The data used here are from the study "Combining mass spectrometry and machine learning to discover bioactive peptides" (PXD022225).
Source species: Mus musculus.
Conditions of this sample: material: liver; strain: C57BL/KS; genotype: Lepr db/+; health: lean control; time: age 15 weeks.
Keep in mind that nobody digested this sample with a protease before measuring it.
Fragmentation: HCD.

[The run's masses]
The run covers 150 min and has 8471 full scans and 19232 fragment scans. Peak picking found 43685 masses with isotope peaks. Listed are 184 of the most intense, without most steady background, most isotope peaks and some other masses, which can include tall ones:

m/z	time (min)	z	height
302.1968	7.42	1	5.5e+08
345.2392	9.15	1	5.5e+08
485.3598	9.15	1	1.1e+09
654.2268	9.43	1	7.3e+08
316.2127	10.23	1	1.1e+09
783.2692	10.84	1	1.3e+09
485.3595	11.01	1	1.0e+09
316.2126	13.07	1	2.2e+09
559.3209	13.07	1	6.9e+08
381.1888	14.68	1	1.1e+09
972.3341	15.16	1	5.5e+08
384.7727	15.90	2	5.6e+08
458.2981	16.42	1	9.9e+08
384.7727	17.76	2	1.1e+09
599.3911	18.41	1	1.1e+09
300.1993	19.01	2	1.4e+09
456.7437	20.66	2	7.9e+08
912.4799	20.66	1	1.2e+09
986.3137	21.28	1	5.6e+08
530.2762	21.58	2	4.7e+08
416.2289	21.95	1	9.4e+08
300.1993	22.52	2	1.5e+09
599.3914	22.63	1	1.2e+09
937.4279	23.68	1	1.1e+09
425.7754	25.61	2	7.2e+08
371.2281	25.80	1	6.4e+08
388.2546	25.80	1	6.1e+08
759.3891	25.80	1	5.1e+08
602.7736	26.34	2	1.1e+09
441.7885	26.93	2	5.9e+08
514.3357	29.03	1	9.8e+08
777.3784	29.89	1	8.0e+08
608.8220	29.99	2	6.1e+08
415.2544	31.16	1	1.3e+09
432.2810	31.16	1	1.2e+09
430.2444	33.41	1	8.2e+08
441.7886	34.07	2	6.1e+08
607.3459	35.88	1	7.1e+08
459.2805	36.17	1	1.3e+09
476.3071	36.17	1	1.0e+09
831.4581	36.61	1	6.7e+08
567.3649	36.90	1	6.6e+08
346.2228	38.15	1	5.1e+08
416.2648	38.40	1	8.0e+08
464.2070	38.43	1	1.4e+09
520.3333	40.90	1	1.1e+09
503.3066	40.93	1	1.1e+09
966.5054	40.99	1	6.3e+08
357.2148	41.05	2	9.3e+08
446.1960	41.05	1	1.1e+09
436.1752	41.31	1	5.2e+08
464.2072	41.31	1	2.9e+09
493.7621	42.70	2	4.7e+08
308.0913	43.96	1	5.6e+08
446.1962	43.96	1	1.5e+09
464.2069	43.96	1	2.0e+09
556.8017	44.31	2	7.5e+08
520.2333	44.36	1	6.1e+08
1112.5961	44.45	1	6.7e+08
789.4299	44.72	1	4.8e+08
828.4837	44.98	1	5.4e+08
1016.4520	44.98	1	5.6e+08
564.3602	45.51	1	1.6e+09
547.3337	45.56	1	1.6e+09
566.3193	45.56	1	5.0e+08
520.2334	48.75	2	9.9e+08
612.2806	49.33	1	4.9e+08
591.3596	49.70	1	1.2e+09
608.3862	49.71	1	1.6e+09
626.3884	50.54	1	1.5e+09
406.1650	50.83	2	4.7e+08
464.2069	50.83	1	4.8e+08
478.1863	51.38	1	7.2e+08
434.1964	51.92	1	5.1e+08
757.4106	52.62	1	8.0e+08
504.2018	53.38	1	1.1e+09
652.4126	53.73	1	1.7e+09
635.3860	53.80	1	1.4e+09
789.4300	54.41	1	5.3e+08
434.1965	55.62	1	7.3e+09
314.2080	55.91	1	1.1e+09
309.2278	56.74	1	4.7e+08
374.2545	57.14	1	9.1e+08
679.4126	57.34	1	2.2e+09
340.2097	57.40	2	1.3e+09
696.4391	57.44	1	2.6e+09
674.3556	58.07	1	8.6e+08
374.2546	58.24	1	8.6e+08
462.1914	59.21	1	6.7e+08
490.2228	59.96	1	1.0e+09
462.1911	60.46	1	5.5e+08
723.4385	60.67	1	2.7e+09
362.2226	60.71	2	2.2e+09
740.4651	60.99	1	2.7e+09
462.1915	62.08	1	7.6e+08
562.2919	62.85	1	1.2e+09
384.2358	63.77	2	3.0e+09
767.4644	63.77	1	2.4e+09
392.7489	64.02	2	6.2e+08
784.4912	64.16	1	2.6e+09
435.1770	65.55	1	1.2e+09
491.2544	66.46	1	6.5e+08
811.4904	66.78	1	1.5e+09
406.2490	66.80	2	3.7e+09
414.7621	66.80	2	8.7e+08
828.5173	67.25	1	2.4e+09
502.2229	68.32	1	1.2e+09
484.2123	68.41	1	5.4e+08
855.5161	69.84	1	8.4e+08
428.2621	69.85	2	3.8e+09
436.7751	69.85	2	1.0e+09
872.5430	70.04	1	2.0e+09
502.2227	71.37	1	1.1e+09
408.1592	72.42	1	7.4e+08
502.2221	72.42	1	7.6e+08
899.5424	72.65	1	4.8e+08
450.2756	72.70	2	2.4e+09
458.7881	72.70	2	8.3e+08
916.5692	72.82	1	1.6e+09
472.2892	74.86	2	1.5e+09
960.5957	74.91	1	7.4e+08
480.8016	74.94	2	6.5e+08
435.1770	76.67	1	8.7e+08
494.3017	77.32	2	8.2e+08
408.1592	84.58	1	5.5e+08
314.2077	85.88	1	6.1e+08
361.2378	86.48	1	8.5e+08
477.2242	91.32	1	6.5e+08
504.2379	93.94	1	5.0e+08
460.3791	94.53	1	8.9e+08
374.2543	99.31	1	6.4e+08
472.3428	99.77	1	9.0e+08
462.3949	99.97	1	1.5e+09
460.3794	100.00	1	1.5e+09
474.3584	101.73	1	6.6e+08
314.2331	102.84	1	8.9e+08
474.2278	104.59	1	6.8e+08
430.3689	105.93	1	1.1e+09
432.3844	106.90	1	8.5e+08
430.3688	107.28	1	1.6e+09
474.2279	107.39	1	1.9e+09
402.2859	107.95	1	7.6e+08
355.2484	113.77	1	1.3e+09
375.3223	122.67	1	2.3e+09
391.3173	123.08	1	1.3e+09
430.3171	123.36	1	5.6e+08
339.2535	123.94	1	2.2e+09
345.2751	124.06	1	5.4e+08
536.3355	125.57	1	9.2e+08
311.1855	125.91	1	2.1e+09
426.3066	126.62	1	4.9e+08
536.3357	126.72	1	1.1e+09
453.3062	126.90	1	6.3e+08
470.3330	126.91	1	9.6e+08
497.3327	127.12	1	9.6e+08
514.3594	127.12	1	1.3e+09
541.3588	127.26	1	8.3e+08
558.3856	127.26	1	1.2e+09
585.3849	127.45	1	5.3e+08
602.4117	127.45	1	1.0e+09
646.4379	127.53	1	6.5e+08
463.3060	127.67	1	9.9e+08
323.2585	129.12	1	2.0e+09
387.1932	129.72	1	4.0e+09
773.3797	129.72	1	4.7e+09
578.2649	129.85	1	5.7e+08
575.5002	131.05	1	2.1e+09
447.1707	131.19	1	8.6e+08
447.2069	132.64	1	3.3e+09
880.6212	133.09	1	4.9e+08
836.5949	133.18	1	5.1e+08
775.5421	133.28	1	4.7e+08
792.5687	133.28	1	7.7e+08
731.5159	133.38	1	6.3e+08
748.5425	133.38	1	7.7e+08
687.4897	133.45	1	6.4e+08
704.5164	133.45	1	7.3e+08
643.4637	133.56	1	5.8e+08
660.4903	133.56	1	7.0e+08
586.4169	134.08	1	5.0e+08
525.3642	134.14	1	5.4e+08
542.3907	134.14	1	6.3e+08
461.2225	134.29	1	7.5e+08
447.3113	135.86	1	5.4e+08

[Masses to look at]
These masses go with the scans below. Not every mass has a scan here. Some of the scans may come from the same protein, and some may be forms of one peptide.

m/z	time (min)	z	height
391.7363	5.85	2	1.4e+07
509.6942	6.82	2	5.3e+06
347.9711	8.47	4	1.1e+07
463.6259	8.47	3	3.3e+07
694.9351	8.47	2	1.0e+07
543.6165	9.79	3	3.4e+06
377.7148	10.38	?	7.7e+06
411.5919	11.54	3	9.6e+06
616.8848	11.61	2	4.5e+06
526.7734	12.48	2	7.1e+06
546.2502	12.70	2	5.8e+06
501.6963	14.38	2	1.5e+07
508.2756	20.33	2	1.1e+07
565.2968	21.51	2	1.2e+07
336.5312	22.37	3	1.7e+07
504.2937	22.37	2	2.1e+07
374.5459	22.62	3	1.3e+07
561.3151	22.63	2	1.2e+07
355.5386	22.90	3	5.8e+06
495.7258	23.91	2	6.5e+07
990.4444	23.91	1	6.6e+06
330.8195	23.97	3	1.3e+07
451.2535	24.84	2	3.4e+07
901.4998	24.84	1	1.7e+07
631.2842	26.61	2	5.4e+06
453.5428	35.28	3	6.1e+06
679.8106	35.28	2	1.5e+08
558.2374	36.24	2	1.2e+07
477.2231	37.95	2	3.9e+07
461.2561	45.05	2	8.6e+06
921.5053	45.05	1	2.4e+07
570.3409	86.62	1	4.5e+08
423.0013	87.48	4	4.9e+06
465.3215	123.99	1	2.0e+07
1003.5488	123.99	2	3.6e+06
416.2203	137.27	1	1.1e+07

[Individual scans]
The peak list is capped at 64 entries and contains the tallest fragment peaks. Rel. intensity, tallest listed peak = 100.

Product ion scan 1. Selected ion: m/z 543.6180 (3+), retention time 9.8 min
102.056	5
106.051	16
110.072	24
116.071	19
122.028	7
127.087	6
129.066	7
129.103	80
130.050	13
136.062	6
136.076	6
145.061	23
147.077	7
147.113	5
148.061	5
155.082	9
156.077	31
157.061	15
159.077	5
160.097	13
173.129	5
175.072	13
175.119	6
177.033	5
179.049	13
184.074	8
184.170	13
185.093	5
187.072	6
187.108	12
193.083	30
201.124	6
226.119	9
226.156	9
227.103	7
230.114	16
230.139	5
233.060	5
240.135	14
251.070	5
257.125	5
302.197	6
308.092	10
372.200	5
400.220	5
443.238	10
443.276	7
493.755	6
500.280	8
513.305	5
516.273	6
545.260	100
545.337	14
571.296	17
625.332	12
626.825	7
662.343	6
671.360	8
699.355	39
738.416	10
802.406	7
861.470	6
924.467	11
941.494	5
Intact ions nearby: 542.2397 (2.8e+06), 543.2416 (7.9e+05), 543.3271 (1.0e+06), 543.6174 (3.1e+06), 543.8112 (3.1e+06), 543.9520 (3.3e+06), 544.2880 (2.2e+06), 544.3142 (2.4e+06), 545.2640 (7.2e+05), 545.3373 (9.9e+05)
Proposed peptide: RSQAQQPQKEAALSS [0.99]
Source protein: Protein LSM12 (Lsm12, Q9D0R8)
Peaks accounted for: 699.355 is b6, 193.083 is y2, 571.296 is b5, 106.051 is y1, 175.072 is y2-H2O, 924.467 is b8, 443.238 is b4, 671.360 is a6, 626.825 is b11^2+, 662.343 is b12^2+, 372.200 is b3, 102.056 is imm(E)

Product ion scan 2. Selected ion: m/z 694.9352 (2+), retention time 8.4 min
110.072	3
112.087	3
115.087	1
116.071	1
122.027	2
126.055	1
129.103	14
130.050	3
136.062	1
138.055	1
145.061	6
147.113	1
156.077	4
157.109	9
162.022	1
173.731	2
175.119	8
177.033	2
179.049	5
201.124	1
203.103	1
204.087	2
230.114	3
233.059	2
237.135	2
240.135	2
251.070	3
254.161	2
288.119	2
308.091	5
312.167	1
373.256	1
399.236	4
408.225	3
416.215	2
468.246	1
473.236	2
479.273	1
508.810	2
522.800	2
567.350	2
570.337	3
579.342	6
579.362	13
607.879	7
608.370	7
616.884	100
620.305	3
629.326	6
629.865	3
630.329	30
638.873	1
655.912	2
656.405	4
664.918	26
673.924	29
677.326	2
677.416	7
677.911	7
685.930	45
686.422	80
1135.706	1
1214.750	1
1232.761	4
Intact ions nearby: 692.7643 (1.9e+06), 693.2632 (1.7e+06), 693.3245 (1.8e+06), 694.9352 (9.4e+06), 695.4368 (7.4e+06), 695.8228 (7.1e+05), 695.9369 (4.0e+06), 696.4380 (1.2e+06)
Proposed peptide: RPPQPVKGRVVR [0.90]
Source protein: Carbonic anhydrase 3 (Ca3, P16015)
Peaks accounted for: 616.884 is y11^2+, 686.422 is parent-NH3^2+, 685.930 is parent-H2O^2+, 157.109 is y1-H2O, 175.119 is y1, 607.879 is b11^2+, 608.370 is y11-NH3^2+, 1232.761 is y11, 112.087 is imm(R-NH3), 237.135 is b2-NH3, 254.161 is b2, 508.810 is b9^2+, 1214.750 is b11, 479.273 is b4, 373.256 is y3, 1135.706 is y10

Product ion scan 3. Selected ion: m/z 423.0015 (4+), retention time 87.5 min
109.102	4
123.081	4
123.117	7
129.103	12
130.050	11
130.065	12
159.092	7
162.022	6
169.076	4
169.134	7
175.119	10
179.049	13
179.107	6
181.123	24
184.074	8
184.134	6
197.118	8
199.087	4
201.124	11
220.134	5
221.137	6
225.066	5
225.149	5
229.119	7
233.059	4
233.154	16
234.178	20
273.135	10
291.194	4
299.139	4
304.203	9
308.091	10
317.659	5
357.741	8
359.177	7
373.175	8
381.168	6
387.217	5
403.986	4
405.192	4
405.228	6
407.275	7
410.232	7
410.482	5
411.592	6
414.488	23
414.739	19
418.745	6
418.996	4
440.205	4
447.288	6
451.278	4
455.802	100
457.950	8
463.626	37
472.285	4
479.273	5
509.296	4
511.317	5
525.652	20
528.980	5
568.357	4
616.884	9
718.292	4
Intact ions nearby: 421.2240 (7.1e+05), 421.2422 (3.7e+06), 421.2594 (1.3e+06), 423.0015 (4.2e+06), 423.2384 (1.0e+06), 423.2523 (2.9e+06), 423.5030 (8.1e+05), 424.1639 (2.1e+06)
Proposed peptide: NWRPPQPVKGRVVR [0.99]
Source protein: Carbonic anhydrase 3 (Ca3, P16015)
Peaks accounted for: 455.802 is y8^2+, 463.626 is y12^3+, 525.652 is y13^3+, 175.119 is y1, 273.135 is a2, 304.203 is y8^3+, 616.884 is y11^2+, 357.741 is y6^2+, 159.092 is imm(W), 229.119 is b3^2+, 407.275 is y7^2+, 411.592 is y11^3+, 447.288 is y8-NH3^2+, 418.745 is parent-NH3^4+, 479.273 is int. RPPQ, 317.659 is b5-NH3^2+, 511.317 is y9-NH3^2+, 418.996 is parent-NH3^4+ iso1, 568.357 is y10^2+, 440.205 is b3-NH3

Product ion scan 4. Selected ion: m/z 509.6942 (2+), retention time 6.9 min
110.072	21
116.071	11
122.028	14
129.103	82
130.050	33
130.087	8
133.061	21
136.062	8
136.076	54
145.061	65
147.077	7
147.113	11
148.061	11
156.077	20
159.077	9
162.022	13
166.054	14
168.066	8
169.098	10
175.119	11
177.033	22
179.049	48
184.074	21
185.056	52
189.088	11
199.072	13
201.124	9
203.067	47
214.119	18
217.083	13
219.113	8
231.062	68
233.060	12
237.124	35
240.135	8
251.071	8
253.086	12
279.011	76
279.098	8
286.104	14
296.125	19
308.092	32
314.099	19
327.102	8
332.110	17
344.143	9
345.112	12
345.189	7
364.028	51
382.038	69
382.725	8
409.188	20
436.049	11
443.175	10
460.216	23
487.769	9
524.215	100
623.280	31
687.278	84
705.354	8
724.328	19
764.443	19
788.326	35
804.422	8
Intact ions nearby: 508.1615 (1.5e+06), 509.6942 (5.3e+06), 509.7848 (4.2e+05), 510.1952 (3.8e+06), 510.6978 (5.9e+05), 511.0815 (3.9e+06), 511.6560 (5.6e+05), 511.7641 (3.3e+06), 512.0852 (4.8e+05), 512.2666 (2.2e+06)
Proposed peptide: DDTYDRSM(ox) [0.99]
Source protein: Carbonic anhydrase 3 (Ca3, P16015)
Peaks accounted for: 524.215 is y4, 687.278 is y5, 231.062 is b2, 136.076 is imm(Y), 203.067 is a2, 788.326 is y6, 623.280 is y5-CH4SO, 460.216 is y4-CH4SO, 409.188 is y3, 724.328 is y6-CH4SO, 314.099 is b3-H2O, 332.110 is b3, 166.054 is y1, 253.086 is y2, 189.088 is y2-CH4SO, 443.175 is y7-H2O^2+, 344.143 is y5^2+, 345.189 is y3-CH4SO

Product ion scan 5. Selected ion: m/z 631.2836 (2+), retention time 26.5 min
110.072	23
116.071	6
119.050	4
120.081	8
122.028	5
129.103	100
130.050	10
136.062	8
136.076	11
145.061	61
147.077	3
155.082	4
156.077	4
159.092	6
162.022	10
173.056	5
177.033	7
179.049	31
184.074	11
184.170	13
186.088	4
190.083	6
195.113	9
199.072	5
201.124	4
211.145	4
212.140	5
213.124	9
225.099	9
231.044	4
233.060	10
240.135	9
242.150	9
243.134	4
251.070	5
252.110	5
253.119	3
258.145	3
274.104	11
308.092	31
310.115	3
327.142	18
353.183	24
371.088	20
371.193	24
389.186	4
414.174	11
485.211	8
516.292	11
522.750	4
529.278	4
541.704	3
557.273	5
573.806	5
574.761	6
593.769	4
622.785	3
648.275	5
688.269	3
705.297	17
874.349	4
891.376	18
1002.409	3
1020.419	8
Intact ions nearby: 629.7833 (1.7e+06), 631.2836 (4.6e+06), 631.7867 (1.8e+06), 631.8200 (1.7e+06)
Proposed peptide: (ac)-AKEWGYASHNG [0.99]
Source protein: Carbonic anhydrase 3 (Ca3, P16015)
Peaks accounted for: 371.193 is b3, 353.183 is b3-H2O, 110.072 is imm(H), 891.376 is y8, 327.142 is y3, 705.297 is y7, 414.174 is y4, 136.076 is imm(Y), 242.150 is b2, 485.211 is y5, 1020.419 is y9, 190.083 is y2, 574.761 is y10^2+, 159.092 is imm(W), 173.056 is y2-NH3, 557.273 is b4, 648.275 is y6, 389.186 is b6^2+, 874.349 is y8-NH3, 529.278 is a4, 593.769 is b10^2+, 688.269 is y7-NH3, 310.115 is y3-NH3, 1002.409 is y9-H2O

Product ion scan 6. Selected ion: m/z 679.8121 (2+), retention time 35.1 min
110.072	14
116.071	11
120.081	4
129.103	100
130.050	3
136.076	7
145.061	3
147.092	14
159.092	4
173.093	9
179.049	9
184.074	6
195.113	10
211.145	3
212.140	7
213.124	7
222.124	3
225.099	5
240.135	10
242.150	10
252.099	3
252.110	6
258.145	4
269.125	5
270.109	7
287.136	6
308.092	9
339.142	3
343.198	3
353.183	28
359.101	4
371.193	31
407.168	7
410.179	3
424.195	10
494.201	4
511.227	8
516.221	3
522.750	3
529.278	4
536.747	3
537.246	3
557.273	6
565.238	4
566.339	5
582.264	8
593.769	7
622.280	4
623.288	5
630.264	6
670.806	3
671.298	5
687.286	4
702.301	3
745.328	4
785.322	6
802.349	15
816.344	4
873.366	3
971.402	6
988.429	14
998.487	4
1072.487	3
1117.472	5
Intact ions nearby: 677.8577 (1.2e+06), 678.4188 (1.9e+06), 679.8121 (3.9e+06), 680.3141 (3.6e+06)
Relative to scan 5, the neutral mass is about 97.06 Da heavier. The peaks in common include that scan's b2, b3, b4 and b10^2+. Shifted by that mass: that scan's y2 to 287.136 (y3 here), y3 to 424.195 (y4 here), y4 to 511.227 (y5 here), y5 to 582.264 (y6 here), y6 to 745.328 (y7 here).
Proposed peptide: (ac)-AKEWGYASHNGP [0.99]
Source protein: Carbonic anhydrase 3 (Ca3, P16015)
Peaks accounted for: 371.193 is b3, 353.183 is b3-H2O, 802.349 is y8, 988.429 is y9, 110.072 is imm(H), 116.071 is y1, 240.135 is int. KE-H2O, 424.195 is y4, 242.150 is b2, 173.093 is y2, 582.264 is y6, 511.227 is y5, 407.168 is y4-NH3, 593.769 is b10^2+, 136.076 is imm(Y), 270.109 is y3-NH3, 557.273 is b4, 252.110 is int. HN, 971.402 is y9-NH3, 287.136 is y3, 785.322 is y8-NH3, 1117.472 is y10, 225.099 is int. SH, 671.298 is parent-NH3^2+, 269.125 is y3-H2O, 623.288 is y11^2+, 494.201 is y5-NH3, 529.278 is a4, 622.280 is b11^2+, 159.092 is imm(W), 745.328 is y7, 565.238 is y6-NH3, 258.145 is int. KE, 537.246 is b9^2+ iso1, 339.142 is int. SHN, 343.198 is a3, 536.747 is b9^2+, 1072.487 is b9, 670.806 is parent-H2O^2+, 410.179 is int. ASHN

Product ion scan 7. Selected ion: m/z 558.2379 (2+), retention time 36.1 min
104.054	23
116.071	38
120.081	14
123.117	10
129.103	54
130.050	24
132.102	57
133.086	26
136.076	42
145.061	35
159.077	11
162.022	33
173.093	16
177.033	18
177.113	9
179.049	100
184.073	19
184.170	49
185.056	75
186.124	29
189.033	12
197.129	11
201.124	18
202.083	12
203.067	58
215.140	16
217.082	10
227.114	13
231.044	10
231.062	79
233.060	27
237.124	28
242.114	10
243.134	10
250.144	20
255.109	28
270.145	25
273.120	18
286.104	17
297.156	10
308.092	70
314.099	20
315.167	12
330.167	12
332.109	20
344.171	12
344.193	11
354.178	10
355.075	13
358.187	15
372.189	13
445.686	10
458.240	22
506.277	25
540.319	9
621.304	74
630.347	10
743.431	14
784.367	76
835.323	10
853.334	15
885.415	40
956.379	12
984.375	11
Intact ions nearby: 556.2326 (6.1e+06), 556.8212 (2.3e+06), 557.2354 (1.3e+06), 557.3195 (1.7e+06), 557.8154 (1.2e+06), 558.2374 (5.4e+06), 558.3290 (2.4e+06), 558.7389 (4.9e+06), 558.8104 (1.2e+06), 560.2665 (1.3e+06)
Compared with scan 4, the neutral mass is about 97.09 Da heavier. Recurring here: that scan's b2 and b3. Shifted by that mass: scan 4's y3 to 506.277 (y4 here), y4 to 621.304 (y5 here), y5 to 784.367 (y6 here), y6 to 885.415 (y7 here).
Proposed peptide: DDTYDRSML [0.99]
Source protein: Carbonic anhydrase 3 (Ca3, P16015)
Peaks accounted for: 231.062 is b2, 784.367 is y6, 621.304 is y5, 203.067 is a2, 132.102 is y1, 136.076 is imm(Y), 885.415 is y7, 506.277 is y4, 104.054 is imm(M), 314.099 is b3-H2O, 332.109 is b3, 853.334 is b7, 956.379 is a8, 984.375 is b8, 835.323 is b7-H2O

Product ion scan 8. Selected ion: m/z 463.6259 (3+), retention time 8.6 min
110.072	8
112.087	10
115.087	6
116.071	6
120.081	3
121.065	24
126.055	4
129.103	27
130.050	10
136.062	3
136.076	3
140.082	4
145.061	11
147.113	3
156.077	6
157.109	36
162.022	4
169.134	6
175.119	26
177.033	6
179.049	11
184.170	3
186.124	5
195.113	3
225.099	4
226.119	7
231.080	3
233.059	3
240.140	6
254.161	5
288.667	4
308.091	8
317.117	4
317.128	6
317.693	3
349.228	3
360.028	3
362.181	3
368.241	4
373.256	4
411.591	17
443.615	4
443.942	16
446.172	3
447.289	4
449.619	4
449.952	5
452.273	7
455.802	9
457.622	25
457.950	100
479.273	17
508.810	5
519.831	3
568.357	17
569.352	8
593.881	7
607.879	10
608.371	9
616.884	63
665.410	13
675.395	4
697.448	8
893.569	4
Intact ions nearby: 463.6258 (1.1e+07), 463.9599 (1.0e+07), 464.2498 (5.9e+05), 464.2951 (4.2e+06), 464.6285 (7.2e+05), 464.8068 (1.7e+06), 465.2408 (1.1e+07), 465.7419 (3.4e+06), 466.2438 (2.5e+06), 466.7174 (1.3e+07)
The same neutral mass as scan 2, in a different charge state and at about the same time. The peaks in common include that scan's b2, b4, b9^2+, b11^2+, y1, y3 and y11^2+.
Proposed peptide: RPPQPVKGRVVR [0.99]
Source protein: Carbonic anhydrase 3 (Ca3, P16015)
Peaks accounted for: 457.950 is parent-NH3^3+, 616.884 is y11^2+, 157.109 is y1-H2O, 175.119 is y1, 457.622 is parent-H2O^3+, 479.273 is b4, 568.357 is y10^2+, 411.591 is y11^3+, 607.879 is b11^2+, 112.087 is imm(R-NH3), 455.802 is y8^2+, 608.371 is y11-NH3^2+, 697.448 is y6-NH3, 569.352 is y5-NH3, 226.119 is int. PQ, 240.140 is b4^2+, 186.124 is int. KG, 254.161 is b2, 508.810 is b9^2+, 675.395 is b6, 288.667 is b5^2+, 893.569 is y8-NH3, 373.256 is y3, 447.289 is y8-NH3^2+, 195.113 is int. PP, 519.831 is y9^2+, 349.228 is y6-NH3^2+

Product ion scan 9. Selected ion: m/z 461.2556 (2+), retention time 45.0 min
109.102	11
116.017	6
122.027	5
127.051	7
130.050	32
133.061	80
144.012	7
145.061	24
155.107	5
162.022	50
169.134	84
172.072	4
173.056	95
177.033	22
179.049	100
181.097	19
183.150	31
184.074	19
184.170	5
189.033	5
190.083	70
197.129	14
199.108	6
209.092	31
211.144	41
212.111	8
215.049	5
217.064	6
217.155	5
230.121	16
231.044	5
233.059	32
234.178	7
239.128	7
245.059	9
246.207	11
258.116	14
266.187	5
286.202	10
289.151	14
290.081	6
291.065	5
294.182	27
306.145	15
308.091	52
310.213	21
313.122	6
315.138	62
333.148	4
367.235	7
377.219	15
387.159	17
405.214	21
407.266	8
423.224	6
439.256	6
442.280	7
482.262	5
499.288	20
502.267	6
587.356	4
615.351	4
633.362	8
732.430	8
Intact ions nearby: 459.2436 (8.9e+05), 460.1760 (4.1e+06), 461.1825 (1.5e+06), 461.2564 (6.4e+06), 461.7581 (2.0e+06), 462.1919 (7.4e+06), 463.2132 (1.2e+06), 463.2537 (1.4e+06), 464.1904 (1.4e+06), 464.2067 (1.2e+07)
Proposed peptide: EPPVPLVGN [0.99]
Source protein: Carbonic anhydrase 3 (Ca3, P16015)
Peaks accounted for: 173.056 is y2-NH3, 133.061 is y1, 190.083 is y2, 209.092 is b2-H2O, 294.182 is int. PPV, 310.213 is int. VPL, 405.214 is b4-H2O, 499.288 is y5, 306.145 is b3-H2O, 289.151 is y3, 407.266 is int. PVPL, 732.430 is b7, 633.362 is b6, 367.235 is int. PLVG, 502.267 is b5-H2O, 423.224 is b4, 199.108 is a2, 482.262 is y5-NH3, 172.072 is y2-H2O, 615.351 is b6-H2O

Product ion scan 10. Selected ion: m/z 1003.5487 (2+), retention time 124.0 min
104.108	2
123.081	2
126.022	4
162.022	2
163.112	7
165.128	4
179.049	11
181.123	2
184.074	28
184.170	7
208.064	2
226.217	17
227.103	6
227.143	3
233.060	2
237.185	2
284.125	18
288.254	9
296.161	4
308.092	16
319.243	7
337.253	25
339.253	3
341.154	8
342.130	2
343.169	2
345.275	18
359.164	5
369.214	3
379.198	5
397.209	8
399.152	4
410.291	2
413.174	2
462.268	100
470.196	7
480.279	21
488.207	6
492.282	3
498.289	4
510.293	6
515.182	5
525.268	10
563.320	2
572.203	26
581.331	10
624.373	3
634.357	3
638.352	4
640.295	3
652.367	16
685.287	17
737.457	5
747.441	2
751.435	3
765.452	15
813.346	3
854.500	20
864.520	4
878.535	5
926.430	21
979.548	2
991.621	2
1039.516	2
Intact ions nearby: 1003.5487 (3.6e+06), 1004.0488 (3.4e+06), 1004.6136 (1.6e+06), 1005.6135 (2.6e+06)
Proposed peptide: GEPLIAAIQDFLTGAYLLT [0.90]
Peaks accounted for: 284.125 is b3, 652.367 is b7, 765.452 is b8, 581.331 is b6, 397.209 is b4, 510.293 is b5, 379.198 is b4-H2O, 737.457 is a8, 492.282 is b5-H2O, 369.214 is a4, 624.373 is a7, 634.357 is b7-H2O, 563.320 is b6-H2O, 747.441 is b8-H2O

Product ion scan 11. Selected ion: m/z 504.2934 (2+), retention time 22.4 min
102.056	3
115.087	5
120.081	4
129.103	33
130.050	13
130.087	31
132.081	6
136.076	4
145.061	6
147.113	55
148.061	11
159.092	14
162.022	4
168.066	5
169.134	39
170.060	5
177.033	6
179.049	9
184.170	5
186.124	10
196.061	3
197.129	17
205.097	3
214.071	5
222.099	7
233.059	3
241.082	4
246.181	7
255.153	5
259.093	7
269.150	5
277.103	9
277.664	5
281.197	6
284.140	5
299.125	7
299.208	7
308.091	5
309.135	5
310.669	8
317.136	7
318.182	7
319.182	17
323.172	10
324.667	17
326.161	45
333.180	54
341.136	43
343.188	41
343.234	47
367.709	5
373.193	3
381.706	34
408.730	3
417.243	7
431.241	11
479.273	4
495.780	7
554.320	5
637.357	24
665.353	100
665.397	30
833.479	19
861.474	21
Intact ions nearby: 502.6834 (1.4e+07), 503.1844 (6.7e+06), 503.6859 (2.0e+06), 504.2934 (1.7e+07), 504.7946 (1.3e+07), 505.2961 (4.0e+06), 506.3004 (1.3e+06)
Proposed peptide: WRPPQPVK [0.99]
Source protein: Carbonic anhydrase 3 (Ca3, P16015)
Peaks accounted for: 665.353 is b5, 147.113 is y1, 333.180 is b5^2+, 343.234 is y3, 326.161 is b2-NH3, 343.188 is b2, 169.134 is int. PV-CO, 381.706 is b6^2+, 129.103 is y1-H2O, 130.087 is y1-NH3, 665.397 is y6, 637.357 is a5, 861.474 is b7, 833.479 is a7, 324.667 is b5-NH3^2+, 197.129 is int. PV, 159.092 is imm(W), 431.241 is b7^2+, 323.172 is int. PPQ, 246.181 is y2, 495.780 is parent-NH3^2+, 269.150 is b4^2+, 479.273 is int. RPPQ, 373.193 is b6-NH3^2+

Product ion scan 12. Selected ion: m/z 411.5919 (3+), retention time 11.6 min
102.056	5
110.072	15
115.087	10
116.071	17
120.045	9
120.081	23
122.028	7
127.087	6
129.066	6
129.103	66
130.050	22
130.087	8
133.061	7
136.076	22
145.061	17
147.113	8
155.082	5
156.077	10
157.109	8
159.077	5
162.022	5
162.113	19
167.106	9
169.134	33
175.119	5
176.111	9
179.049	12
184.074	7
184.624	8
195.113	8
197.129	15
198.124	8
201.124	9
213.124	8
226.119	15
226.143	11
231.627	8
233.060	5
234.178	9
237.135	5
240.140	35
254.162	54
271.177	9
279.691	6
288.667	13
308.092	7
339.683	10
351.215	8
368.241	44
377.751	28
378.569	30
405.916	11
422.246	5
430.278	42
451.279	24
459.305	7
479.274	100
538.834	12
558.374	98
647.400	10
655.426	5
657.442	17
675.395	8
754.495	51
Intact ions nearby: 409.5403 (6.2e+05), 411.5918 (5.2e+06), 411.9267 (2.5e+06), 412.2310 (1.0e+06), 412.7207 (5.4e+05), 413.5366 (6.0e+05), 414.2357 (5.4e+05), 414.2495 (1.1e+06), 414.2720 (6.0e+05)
Relative to scan 2, the neutral mass is about 156.10 Da lighter. Shared peaks include scan 2's b2 and b4. Moved by the same mass, divided by the ion's charge: that scan's y11^2+ to 538.834 (y10^2+ here).
Proposed peptide: RPPQPVKGRVV [0.99]
Source protein: Carbonic anhydrase 3 (Ca3, P16015)
Peaks accounted for: 479.274 is b4, 558.374 is y5, 254.162 is b2, 754.495 is y7, 430.278 is y4, 240.140 is b4^2+, 169.134 is int. PV-CO, 377.751 is y7^2+, 451.279 is a4, 657.442 is y6, 197.129 is int. PV, 226.119 is int. PQ, 288.667 is b5^2+, 538.834 is y10^2+, 405.916 is parent-NH3^3+, 647.400 is a6, 271.177 is y5-NH3^2+, 176.111 is b3^2+, 167.106 is b3-H2O^2+, 231.627 is b4-NH3^2+, 198.124 is int. PQ-CO, 675.395 is b6, 351.215 is b3, 195.113 is int. PP, 279.691 is y5^2+, 237.135 is b2-NH3, 422.246 is b8-NH3^2+

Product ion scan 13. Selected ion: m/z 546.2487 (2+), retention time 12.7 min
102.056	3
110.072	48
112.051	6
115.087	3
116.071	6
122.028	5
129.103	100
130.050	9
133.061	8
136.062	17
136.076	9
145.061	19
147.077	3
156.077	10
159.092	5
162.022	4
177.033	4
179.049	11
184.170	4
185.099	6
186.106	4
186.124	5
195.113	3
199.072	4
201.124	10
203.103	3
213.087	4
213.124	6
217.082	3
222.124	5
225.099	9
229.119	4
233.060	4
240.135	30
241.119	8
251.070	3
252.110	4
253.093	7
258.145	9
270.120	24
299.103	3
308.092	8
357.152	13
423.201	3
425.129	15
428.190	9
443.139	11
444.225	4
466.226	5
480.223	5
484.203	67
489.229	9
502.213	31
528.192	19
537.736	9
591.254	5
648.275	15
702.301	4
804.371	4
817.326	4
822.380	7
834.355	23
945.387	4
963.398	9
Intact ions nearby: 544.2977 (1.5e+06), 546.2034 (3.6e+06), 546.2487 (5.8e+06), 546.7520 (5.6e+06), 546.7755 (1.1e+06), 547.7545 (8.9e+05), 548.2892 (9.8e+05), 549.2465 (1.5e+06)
Proposed peptide: KEWGYASHN [0.99]
Source protein: Carbonic anhydrase 3 (Ca3, P16015)
Peaks accounted for: 110.072 is imm(H), 240.135 is b2-H2O, 270.120 is y2, 834.355 is y7, 648.275 is y6, 357.152 is y3, 963.398 is y8, 136.076 is imm(Y), 258.145 is b2, 428.190 is y4, 537.736 is parent-NH3^2+, 133.061 is y1, 241.119 is b2-NH3, 253.093 is y2-NH3, 822.380 is b7, 480.223 is b8^2+, 591.254 is y5, 159.092 is imm(W), 252.110 is y2-H2O, 945.387 is y8-H2O, 444.225 is b3, 817.326 is y7-NH3, 804.371 is b7-H2O, 102.056 is imm(E)

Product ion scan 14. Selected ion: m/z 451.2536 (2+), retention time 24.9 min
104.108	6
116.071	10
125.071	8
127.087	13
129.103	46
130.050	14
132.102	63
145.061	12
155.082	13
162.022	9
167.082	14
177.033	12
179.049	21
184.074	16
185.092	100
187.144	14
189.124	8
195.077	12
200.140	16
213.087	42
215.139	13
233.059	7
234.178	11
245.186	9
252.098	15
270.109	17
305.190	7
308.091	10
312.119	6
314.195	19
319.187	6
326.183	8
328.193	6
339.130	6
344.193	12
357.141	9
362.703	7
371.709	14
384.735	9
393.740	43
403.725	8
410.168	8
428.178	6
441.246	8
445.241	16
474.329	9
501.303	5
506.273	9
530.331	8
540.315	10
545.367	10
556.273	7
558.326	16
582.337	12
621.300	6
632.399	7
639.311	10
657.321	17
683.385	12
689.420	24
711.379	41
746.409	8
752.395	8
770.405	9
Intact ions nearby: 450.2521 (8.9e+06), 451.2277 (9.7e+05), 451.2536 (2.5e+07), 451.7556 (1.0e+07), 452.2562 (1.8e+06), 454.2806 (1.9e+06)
Proposed peptide: DPGSAKTIL [0.99]
Source protein: Carbonic anhydrase 3 (Ca3, P16015)
Peaks accounted for: 185.092 is a2, 132.102 is y1, 393.740 is y8^2+, 213.087 is b2, 689.420 is y7, 270.109 is b3, 657.321 is b7, 200.140 is int. AK, 252.098 is b3-H2O, 187.144 is int. TI-CO, 155.082 is int. PG, 215.139 is int. TI, 127.087 is int. PG-CO, 344.193 is int. GSAK, 145.061 is int. GS, 195.077 is b2-H2O, 545.367 is y5, 639.311 is b7-H2O, 245.186 is y2, 474.329 is y4, 357.141 is b4, 770.405 is b8, 384.735 is y8-H2O^2+, 752.395 is b8-H2O, 441.246 is int. PGSAK, 410.168 is b5-H2O, 632.399 is y6, 556.273 is b6, 339.130 is b4-H2O, 428.178 is b5

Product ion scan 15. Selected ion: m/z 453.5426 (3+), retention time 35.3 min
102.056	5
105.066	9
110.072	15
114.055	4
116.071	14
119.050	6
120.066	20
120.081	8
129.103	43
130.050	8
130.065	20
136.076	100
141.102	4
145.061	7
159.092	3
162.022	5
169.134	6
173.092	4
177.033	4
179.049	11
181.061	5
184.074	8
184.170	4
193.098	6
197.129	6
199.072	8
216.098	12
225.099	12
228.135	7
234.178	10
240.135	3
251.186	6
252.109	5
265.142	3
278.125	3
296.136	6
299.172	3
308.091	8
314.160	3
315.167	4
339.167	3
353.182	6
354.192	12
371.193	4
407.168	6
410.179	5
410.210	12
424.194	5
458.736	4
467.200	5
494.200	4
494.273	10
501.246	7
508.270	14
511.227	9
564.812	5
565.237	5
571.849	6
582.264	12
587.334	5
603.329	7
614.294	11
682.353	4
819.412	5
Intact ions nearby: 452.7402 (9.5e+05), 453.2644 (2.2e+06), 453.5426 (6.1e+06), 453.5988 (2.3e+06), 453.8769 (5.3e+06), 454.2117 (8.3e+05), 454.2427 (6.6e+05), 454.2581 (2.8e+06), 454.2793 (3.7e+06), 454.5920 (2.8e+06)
Same neutral mass as scan 6, at another charge and at about the same time. Shared peaks include that scan's b3, y1, y2, y4, y5 and y6.
Proposed peptide: (ac)-AKEWGYASHNGP [0.99]
Source protein: Carbonic anhydrase 3 (Ca3, P16015)
Peaks accounted for: 136.076 is imm(Y), 110.072 is imm(H), 116.071 is y1, 582.264 is y6, 614.294 is b5, 511.227 is y5, 501.246 is int. KEWG, 353.182 is b3-H2O, 296.136 is int. ASH, 407.168 is y4-NH3, 565.237 is y6-NH3, 102.056 is imm(E), 424.194 is y4, 410.179 is int. ASHN, 173.092 is y2, 371.193 is b3, 114.055 is b1, 494.200 is y5-NH3, 278.125 is int. ASH-H2O, 159.092 is imm(W)

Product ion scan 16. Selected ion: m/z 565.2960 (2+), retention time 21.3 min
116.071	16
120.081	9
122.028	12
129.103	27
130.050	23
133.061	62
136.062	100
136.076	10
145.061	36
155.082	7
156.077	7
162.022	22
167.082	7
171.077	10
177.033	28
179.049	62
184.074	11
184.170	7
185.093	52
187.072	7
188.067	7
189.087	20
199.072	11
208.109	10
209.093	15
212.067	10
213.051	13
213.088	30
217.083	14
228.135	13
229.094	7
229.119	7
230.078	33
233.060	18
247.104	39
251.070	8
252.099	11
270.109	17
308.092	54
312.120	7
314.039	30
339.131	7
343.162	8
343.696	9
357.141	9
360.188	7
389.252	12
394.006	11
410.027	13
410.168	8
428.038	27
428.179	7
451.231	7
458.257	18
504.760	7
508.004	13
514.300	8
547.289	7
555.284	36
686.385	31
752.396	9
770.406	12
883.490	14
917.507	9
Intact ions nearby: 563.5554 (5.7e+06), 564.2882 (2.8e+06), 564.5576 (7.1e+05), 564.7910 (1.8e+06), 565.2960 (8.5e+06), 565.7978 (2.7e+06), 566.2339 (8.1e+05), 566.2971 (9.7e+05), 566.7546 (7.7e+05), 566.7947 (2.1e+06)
Against scan 14, the neutral mass is about 228.08 Da heavier. The peaks in common include scan 14's b2, b3, b4, b5 and b8. Shifted by that mass: scan 14's y1 to 360.188 (y3 here), y7 to 917.507 (y9 here).
Proposed peptide: DPGSAKTILNN [0.99]
Source protein: Carbonic anhydrase 3 (Ca3, P16015)
Peaks accounted for: 133.061 is y1, 185.093 is a2, 247.104 is y2, 230.078 is y2-NH3, 213.088 is b2, 270.109 is b3, 883.490 is b9, 770.406 is b8, 252.099 is b3-H2O, 357.141 is b4, 752.396 is b8-H2O, 917.507 is y9, 410.168 is b5-H2O, 343.162 is y3-NH3, 360.188 is y3, 229.094 is y2-H2O, 339.131 is b4-H2O, 428.179 is b5

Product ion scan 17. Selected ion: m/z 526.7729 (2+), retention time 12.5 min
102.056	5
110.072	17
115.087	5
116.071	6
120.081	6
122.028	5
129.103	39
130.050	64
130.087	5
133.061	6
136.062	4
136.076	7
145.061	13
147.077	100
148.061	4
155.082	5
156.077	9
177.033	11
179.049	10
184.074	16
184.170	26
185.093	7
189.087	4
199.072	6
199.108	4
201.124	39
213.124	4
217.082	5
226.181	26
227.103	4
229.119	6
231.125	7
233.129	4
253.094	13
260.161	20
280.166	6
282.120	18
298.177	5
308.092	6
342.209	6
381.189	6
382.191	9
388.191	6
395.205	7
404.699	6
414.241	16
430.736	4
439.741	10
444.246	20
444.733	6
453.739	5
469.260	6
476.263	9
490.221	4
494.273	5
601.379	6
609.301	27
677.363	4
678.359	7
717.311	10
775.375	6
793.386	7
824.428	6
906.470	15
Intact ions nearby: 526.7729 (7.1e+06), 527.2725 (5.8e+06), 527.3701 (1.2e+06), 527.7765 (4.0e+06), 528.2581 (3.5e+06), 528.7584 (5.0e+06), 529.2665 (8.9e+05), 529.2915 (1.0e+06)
Proposed peptide: DIKHDPSLQ [0.99]
Source protein: Carbonic anhydrase 3 (Ca3, P16015)
Peaks accounted for: 147.077 is y1, 130.050 is y1-NH3, 201.124 is a2, 609.301 is b5, 260.161 is y2, 444.246 is y4, 110.072 is imm(H), 906.470 is b8, 253.094 is int. HD, 476.263 is b4-H2O, 185.093 is int. PS, 793.386 is b7, 824.428 is y7, 229.119 is b2, 469.260 is y8^2+, 388.191 is b7-H2O^2+, 775.375 is b7-H2O, 381.189 is int. KHD, 444.733 is b8-H2O^2+, 280.166 is int. PSL-H2O, 298.177 is int. PSL, 494.273 is b4, 453.739 is b8^2+

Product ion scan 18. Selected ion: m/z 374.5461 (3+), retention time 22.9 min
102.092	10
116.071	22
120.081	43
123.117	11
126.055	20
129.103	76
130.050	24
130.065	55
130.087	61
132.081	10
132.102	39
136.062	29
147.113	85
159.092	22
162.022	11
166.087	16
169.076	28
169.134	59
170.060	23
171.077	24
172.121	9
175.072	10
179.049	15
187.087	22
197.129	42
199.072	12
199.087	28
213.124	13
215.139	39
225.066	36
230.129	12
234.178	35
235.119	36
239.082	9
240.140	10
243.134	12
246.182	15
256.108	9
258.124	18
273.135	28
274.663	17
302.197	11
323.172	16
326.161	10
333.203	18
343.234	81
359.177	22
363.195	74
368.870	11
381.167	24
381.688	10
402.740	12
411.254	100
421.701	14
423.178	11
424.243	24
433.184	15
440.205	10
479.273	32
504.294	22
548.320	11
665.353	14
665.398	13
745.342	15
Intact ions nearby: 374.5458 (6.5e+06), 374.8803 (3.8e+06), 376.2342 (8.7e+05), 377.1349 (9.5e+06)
Compared with scan 11, the neutral mass is about 114.04 Da heavier. Recurring here: scan 11's y1, y2, y3 and y6.
Proposed peptide: NWRPPQPVK [0.99]
Source protein: Carbonic anhydrase 3 (Ca3, P16015)
Peaks accounted for: 411.254 is y7^2+, 147.113 is y1, 343.234 is y3, 129.103 is y1-H2O, 130.087 is y1-NH3, 479.273 is int. RPPQ, 273.135 is a2, 159.092 is imm(W), 504.294 is y8^2+, 333.203 is y6^2+, 323.172 is int. PPQ, 246.182 is y2, 665.398 is y6, 402.740 is y7-NH3^2+, 368.870 is parent-NH3^3+, 440.205 is b3-NH3, 381.688 is b6-NH3^2+, 172.121 is y3^2+

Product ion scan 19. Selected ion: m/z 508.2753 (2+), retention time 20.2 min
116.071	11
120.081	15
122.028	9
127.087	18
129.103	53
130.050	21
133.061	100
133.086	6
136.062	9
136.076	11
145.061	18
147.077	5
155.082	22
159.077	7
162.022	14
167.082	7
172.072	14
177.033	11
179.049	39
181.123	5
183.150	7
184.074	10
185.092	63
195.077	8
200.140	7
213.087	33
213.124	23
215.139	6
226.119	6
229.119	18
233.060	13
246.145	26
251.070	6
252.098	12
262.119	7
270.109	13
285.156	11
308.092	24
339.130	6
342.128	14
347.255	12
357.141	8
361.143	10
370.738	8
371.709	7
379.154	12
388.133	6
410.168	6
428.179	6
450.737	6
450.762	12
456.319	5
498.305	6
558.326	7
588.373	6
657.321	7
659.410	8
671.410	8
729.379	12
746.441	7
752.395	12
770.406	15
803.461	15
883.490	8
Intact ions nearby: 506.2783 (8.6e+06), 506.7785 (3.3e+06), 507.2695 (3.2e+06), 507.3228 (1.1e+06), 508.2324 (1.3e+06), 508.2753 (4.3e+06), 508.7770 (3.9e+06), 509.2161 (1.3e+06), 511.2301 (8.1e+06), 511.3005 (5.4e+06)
Relative to scan 16, this peptide measures about 114.04 Da lighter. The peaks in common include scan 16's b2, b3, b4, b5, b8, b9 and y1. Moved by the same mass: that scan's y3 to 246.145 (y2 here), y9 to 803.461 (y8 here).
Proposed peptide: DPGSAKTILN [0.99]
Source protein: Carbonic anhydrase 3 (Ca3, P16015)
Peaks accounted for: 133.061 is y1, 185.092 is a2, 213.087 is b2, 246.145 is y2, 155.082 is int. PG, 145.061 is int. GS, 127.087 is int. PG-CO, 229.119 is y2-NH3, 803.461 is y8, 770.406 is b8, 270.109 is b3, 252.098 is b3-H2O, 450.762 is y9^2+, 752.395 is b8-H2O, 195.077 is b2-H2O, 883.490 is b9, 659.410 is y6, 357.141 is b4, 657.321 is b7, 746.441 is y7, 159.077 is int. SA, 200.140 is int. AK, 410.168 is b5-H2O, 428.179 is b5, 339.130 is b4-H2O, 215.139 is int. TI, 588.373 is y5, 456.319 is int. KTIL

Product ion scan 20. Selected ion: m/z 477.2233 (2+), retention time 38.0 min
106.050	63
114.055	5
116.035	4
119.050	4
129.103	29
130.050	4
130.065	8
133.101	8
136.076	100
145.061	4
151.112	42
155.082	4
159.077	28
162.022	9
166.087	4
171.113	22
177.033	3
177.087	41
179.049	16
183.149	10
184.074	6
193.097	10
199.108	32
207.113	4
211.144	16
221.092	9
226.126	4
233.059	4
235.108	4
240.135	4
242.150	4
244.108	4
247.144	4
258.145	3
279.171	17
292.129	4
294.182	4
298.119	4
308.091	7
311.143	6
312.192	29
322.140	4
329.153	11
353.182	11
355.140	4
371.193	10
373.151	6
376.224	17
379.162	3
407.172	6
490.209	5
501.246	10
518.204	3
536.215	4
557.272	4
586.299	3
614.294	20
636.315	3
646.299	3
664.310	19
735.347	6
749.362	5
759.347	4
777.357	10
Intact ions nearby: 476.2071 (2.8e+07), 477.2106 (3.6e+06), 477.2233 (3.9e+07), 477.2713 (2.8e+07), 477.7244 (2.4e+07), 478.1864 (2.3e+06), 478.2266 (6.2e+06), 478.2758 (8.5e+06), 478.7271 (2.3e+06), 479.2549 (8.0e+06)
Compared with scan 5, the neutral mass is about 308.12 Da lighter. Shared peaks include scan 5's b2, b3 and b4. Shifted by that mass: scan 5's y4 to 106.050 (y1 here), y5 to 177.087 (y2 here).
Proposed peptide: (ac)-AKEWGYAS [0.99]
Source protein: Carbonic anhydrase 3 (Ca3, P16015)
Peaks accounted for: 136.076 is imm(Y), 106.050 is y1, 177.087 is y2, 159.077 is y2-H2O, 614.294 is b5, 353.182 is b3-H2O, 777.357 is b6, 193.097 is int. GY-CO, 371.193 is b3, 501.246 is int. KEWG, 221.092 is int. GY, 373.151 is int. EWG, 407.172 is int. WGY, 749.362 is a6, 114.055 is b1, 244.108 is int. WG, 240.135 is int. KE-H2O, 355.140 is int. EWG-H2O, 207.113 is int. YA-CO, 536.215 is int. EWGY, 235.108 is int. YA, 292.129 is int. GYA, 242.150 is b2, 322.140 is y3-H2O, 557.272 is b4, 759.347 is b6-H2O, 379.162 is y4-H2O, 258.145 is int. KE, 586.299 is a5

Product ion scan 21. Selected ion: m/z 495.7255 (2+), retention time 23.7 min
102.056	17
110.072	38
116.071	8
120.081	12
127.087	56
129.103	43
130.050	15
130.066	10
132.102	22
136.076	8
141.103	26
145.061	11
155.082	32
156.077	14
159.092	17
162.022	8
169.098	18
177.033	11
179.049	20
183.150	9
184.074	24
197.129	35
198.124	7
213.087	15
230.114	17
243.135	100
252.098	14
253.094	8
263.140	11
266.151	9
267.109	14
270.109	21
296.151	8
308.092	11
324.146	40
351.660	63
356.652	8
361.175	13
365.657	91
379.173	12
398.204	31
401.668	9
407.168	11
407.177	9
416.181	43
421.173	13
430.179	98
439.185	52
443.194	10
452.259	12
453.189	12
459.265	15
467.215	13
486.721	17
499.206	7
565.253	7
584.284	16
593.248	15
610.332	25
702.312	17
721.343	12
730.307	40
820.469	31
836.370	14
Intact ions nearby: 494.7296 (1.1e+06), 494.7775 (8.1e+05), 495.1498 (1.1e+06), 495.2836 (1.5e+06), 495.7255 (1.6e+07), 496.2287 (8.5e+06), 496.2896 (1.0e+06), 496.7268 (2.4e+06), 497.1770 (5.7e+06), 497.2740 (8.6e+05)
Proposed peptide: GPDHWHEL [0.99]
Source protein: Carbonic anhydrase 3 (Ca3, P16015)
Peaks accounted for: 243.135 is y2-H2O, 430.179 is b7^2+, 365.657 is b6^2+, 127.087 is a2, 730.307 is b6, 324.146 is int. HW, 110.072 is imm(H), 155.082 is b2, 398.204 is y3, 132.102 is y1, 270.109 is b3, 102.056 is imm(E), 486.721 is parent-H2O^2+, 702.312 is a6, 159.092 is imm(W), 584.284 is y4, 213.087 is int. PD, 593.248 is b5, 267.109 is int. HE, 836.370 is y6, 252.098 is b3-H2O, 361.175 is y5^2+, 467.215 is y7^2+, 421.173 is b7-H2O^2+, 379.173 is a4, 721.343 is y5, 453.189 is int. WHE, 407.168 is b4, 356.652 is b6-H2O^2+, 253.094 is int. DH, 296.151 is int. HW-CO, 565.253 is a5

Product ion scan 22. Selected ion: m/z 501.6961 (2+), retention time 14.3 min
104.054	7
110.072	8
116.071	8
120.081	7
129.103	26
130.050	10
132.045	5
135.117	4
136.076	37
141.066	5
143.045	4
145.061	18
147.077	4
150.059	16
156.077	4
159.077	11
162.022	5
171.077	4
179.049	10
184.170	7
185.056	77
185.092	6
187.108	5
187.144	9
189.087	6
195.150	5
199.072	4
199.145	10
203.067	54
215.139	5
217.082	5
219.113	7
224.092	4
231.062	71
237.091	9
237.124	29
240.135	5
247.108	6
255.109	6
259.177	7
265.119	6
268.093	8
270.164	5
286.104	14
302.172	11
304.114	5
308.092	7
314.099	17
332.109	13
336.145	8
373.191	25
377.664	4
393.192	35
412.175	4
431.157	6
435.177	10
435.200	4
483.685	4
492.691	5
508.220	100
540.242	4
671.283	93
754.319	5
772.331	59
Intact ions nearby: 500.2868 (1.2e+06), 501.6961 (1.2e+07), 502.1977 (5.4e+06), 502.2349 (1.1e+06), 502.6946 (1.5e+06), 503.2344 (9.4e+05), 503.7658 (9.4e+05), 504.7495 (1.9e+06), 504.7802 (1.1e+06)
Relative to scan 4, the neutral mass is about 16.00 Da lighter. Recurring here: that scan's b2 and b3. Moved by the same mass: scan 4's y1 to 150.059, y2 to 237.091, y3 to 393.192, y4 to 508.220, y5 to 671.283.
Proposed peptide: DDTYDRSM [0.99]
Source protein: Carbonic anhydrase 3 (Ca3, P16015)
Peaks accounted for: 508.220 is y4, 671.283 is y5, 231.062 is b2, 772.331 is y6, 203.067 is a2, 136.076 is imm(Y), 393.192 is y3, 237.124 is int. TY-CO, 314.099 is b3-H2O, 150.059 is y1, 332.109 is b3, 435.177 is y7-H2O^2+, 237.091 is y2, 336.145 is y5^2+, 104.054 is imm(M), 189.087 is int. DT-CO, 247.108 is int. TY-H2O, 265.119 is int. TY, 304.114 is a3, 217.082 is int. DT, 492.691 is parent-H2O^2+, 754.319 is y6-H2O, 199.072 is int. DT-H2O, 435.200 is int. YDR, 377.664 is y6-H2O^2+

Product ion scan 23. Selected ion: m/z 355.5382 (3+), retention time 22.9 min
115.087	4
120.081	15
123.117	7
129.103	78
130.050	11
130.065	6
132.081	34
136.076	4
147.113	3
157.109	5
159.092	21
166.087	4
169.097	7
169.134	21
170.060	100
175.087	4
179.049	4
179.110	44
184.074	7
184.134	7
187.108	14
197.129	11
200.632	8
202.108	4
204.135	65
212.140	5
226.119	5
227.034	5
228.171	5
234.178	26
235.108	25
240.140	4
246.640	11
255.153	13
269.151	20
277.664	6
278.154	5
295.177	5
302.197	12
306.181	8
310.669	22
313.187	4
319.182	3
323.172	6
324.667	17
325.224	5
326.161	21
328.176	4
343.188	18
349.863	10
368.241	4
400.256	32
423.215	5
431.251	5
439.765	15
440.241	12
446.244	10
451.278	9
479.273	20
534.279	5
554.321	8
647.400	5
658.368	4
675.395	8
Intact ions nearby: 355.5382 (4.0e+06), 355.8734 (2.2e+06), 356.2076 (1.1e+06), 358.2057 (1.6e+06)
Compared with scan 11, this peptide measures about 57.02 Da heavier. Recurring here: that scan's b2 and b4^2+. Shifted by that mass: scan 11's y1 to 204.135 (y2 here), y3 to 400.256 (y4 here).
Proposed peptide: WRPPQPVKG [0.99]
Source protein: Carbonic anhydrase 3 (Ca3, P16015)
Peaks accounted for: 204.135 is y2, 400.256 is y4, 326.161 is b2-NH3, 159.092 is imm(W), 269.151 is b4^2+, 479.273 is int. RPPQ, 343.188 is b2, 324.667 is b5-NH3^2+, 439.765 is y8^2+, 187.108 is y2-NH3, 440.241 is b3, 349.863 is parent-NH3^3+, 200.632 is y4^2+, 323.172 is int. PPQ, 431.251 is y8-NH3^2+, 325.224 is int. PVK, 423.215 is b3-NH3, 313.187 is y6^2+

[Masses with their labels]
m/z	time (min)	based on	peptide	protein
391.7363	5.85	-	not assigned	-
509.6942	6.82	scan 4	DDTYDRSM(ox)	Ca3
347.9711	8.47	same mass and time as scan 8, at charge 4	RPPQPVKGRVVR	Ca3
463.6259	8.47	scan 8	RPPQPVKGRVVR	Ca3
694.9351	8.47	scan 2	RPPQPVKGRVVR	Ca3
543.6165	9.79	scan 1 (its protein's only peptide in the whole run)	RSQAQQPQKEAALSS	Lsm12 (rests on one peptide)
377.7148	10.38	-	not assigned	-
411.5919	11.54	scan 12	RPPQPVKGRVV	Ca3
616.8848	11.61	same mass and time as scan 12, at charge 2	RPPQPVKGRVV	Ca3
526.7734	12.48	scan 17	DIKHDPSLQ	Ca3
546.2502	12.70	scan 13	KEWGYASHN	Ca3
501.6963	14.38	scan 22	DDTYDRSM	Ca3
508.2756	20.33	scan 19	DPGSAKTILN	Ca3
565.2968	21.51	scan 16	DPGSAKTILNN	Ca3
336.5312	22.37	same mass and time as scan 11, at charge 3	WRPPQPVK	Ca3
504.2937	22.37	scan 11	WRPPQPVK	Ca3
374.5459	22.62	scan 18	NWRPPQPVK	Ca3
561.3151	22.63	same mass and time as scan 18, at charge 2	NWRPPQPVK	Ca3
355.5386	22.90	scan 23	WRPPQPVKG	Ca3
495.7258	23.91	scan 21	GPDHWHEL	Ca3
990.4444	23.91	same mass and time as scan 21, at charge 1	GPDHWHEL	Ca3
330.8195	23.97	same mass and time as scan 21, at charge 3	GPDHWHEL	Ca3
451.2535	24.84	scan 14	DPGSAKTIL	Ca3
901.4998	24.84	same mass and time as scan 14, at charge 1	DPGSAKTIL	Ca3
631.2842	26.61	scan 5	(ac)-AKEWGYASHNG	Ca3
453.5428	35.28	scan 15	(ac)-AKEWGYASHNGP	Ca3
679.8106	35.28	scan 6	(ac)-AKEWGYASHNGP	Ca3
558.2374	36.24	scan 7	DDTYDRSML	Ca3
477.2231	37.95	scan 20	(ac)-AKEWGYAS	Ca3
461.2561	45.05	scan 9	EPPVPLVGN	Ca3
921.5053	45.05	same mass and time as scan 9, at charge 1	EPPVPLVGN	Ca3
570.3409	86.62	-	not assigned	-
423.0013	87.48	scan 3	NWRPPQPVKGRVVR	Ca3
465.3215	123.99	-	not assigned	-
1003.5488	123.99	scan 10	GEPLIAAIQDFLTGAYLLT	-
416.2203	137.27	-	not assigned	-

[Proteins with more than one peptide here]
- Scans 2, 3, 4, 5, 6, 7, 8, 9, 11, 12, 13, 14, 15, 16, 17, 18, 19, 20, 21, 22 and 23: 18 peptides of Carbonic anhydrase 3 (Ca3, P16015). These scans cover residues 2-19, 37-45, 52-62, 71-79 and 235-256 of its 260 residues.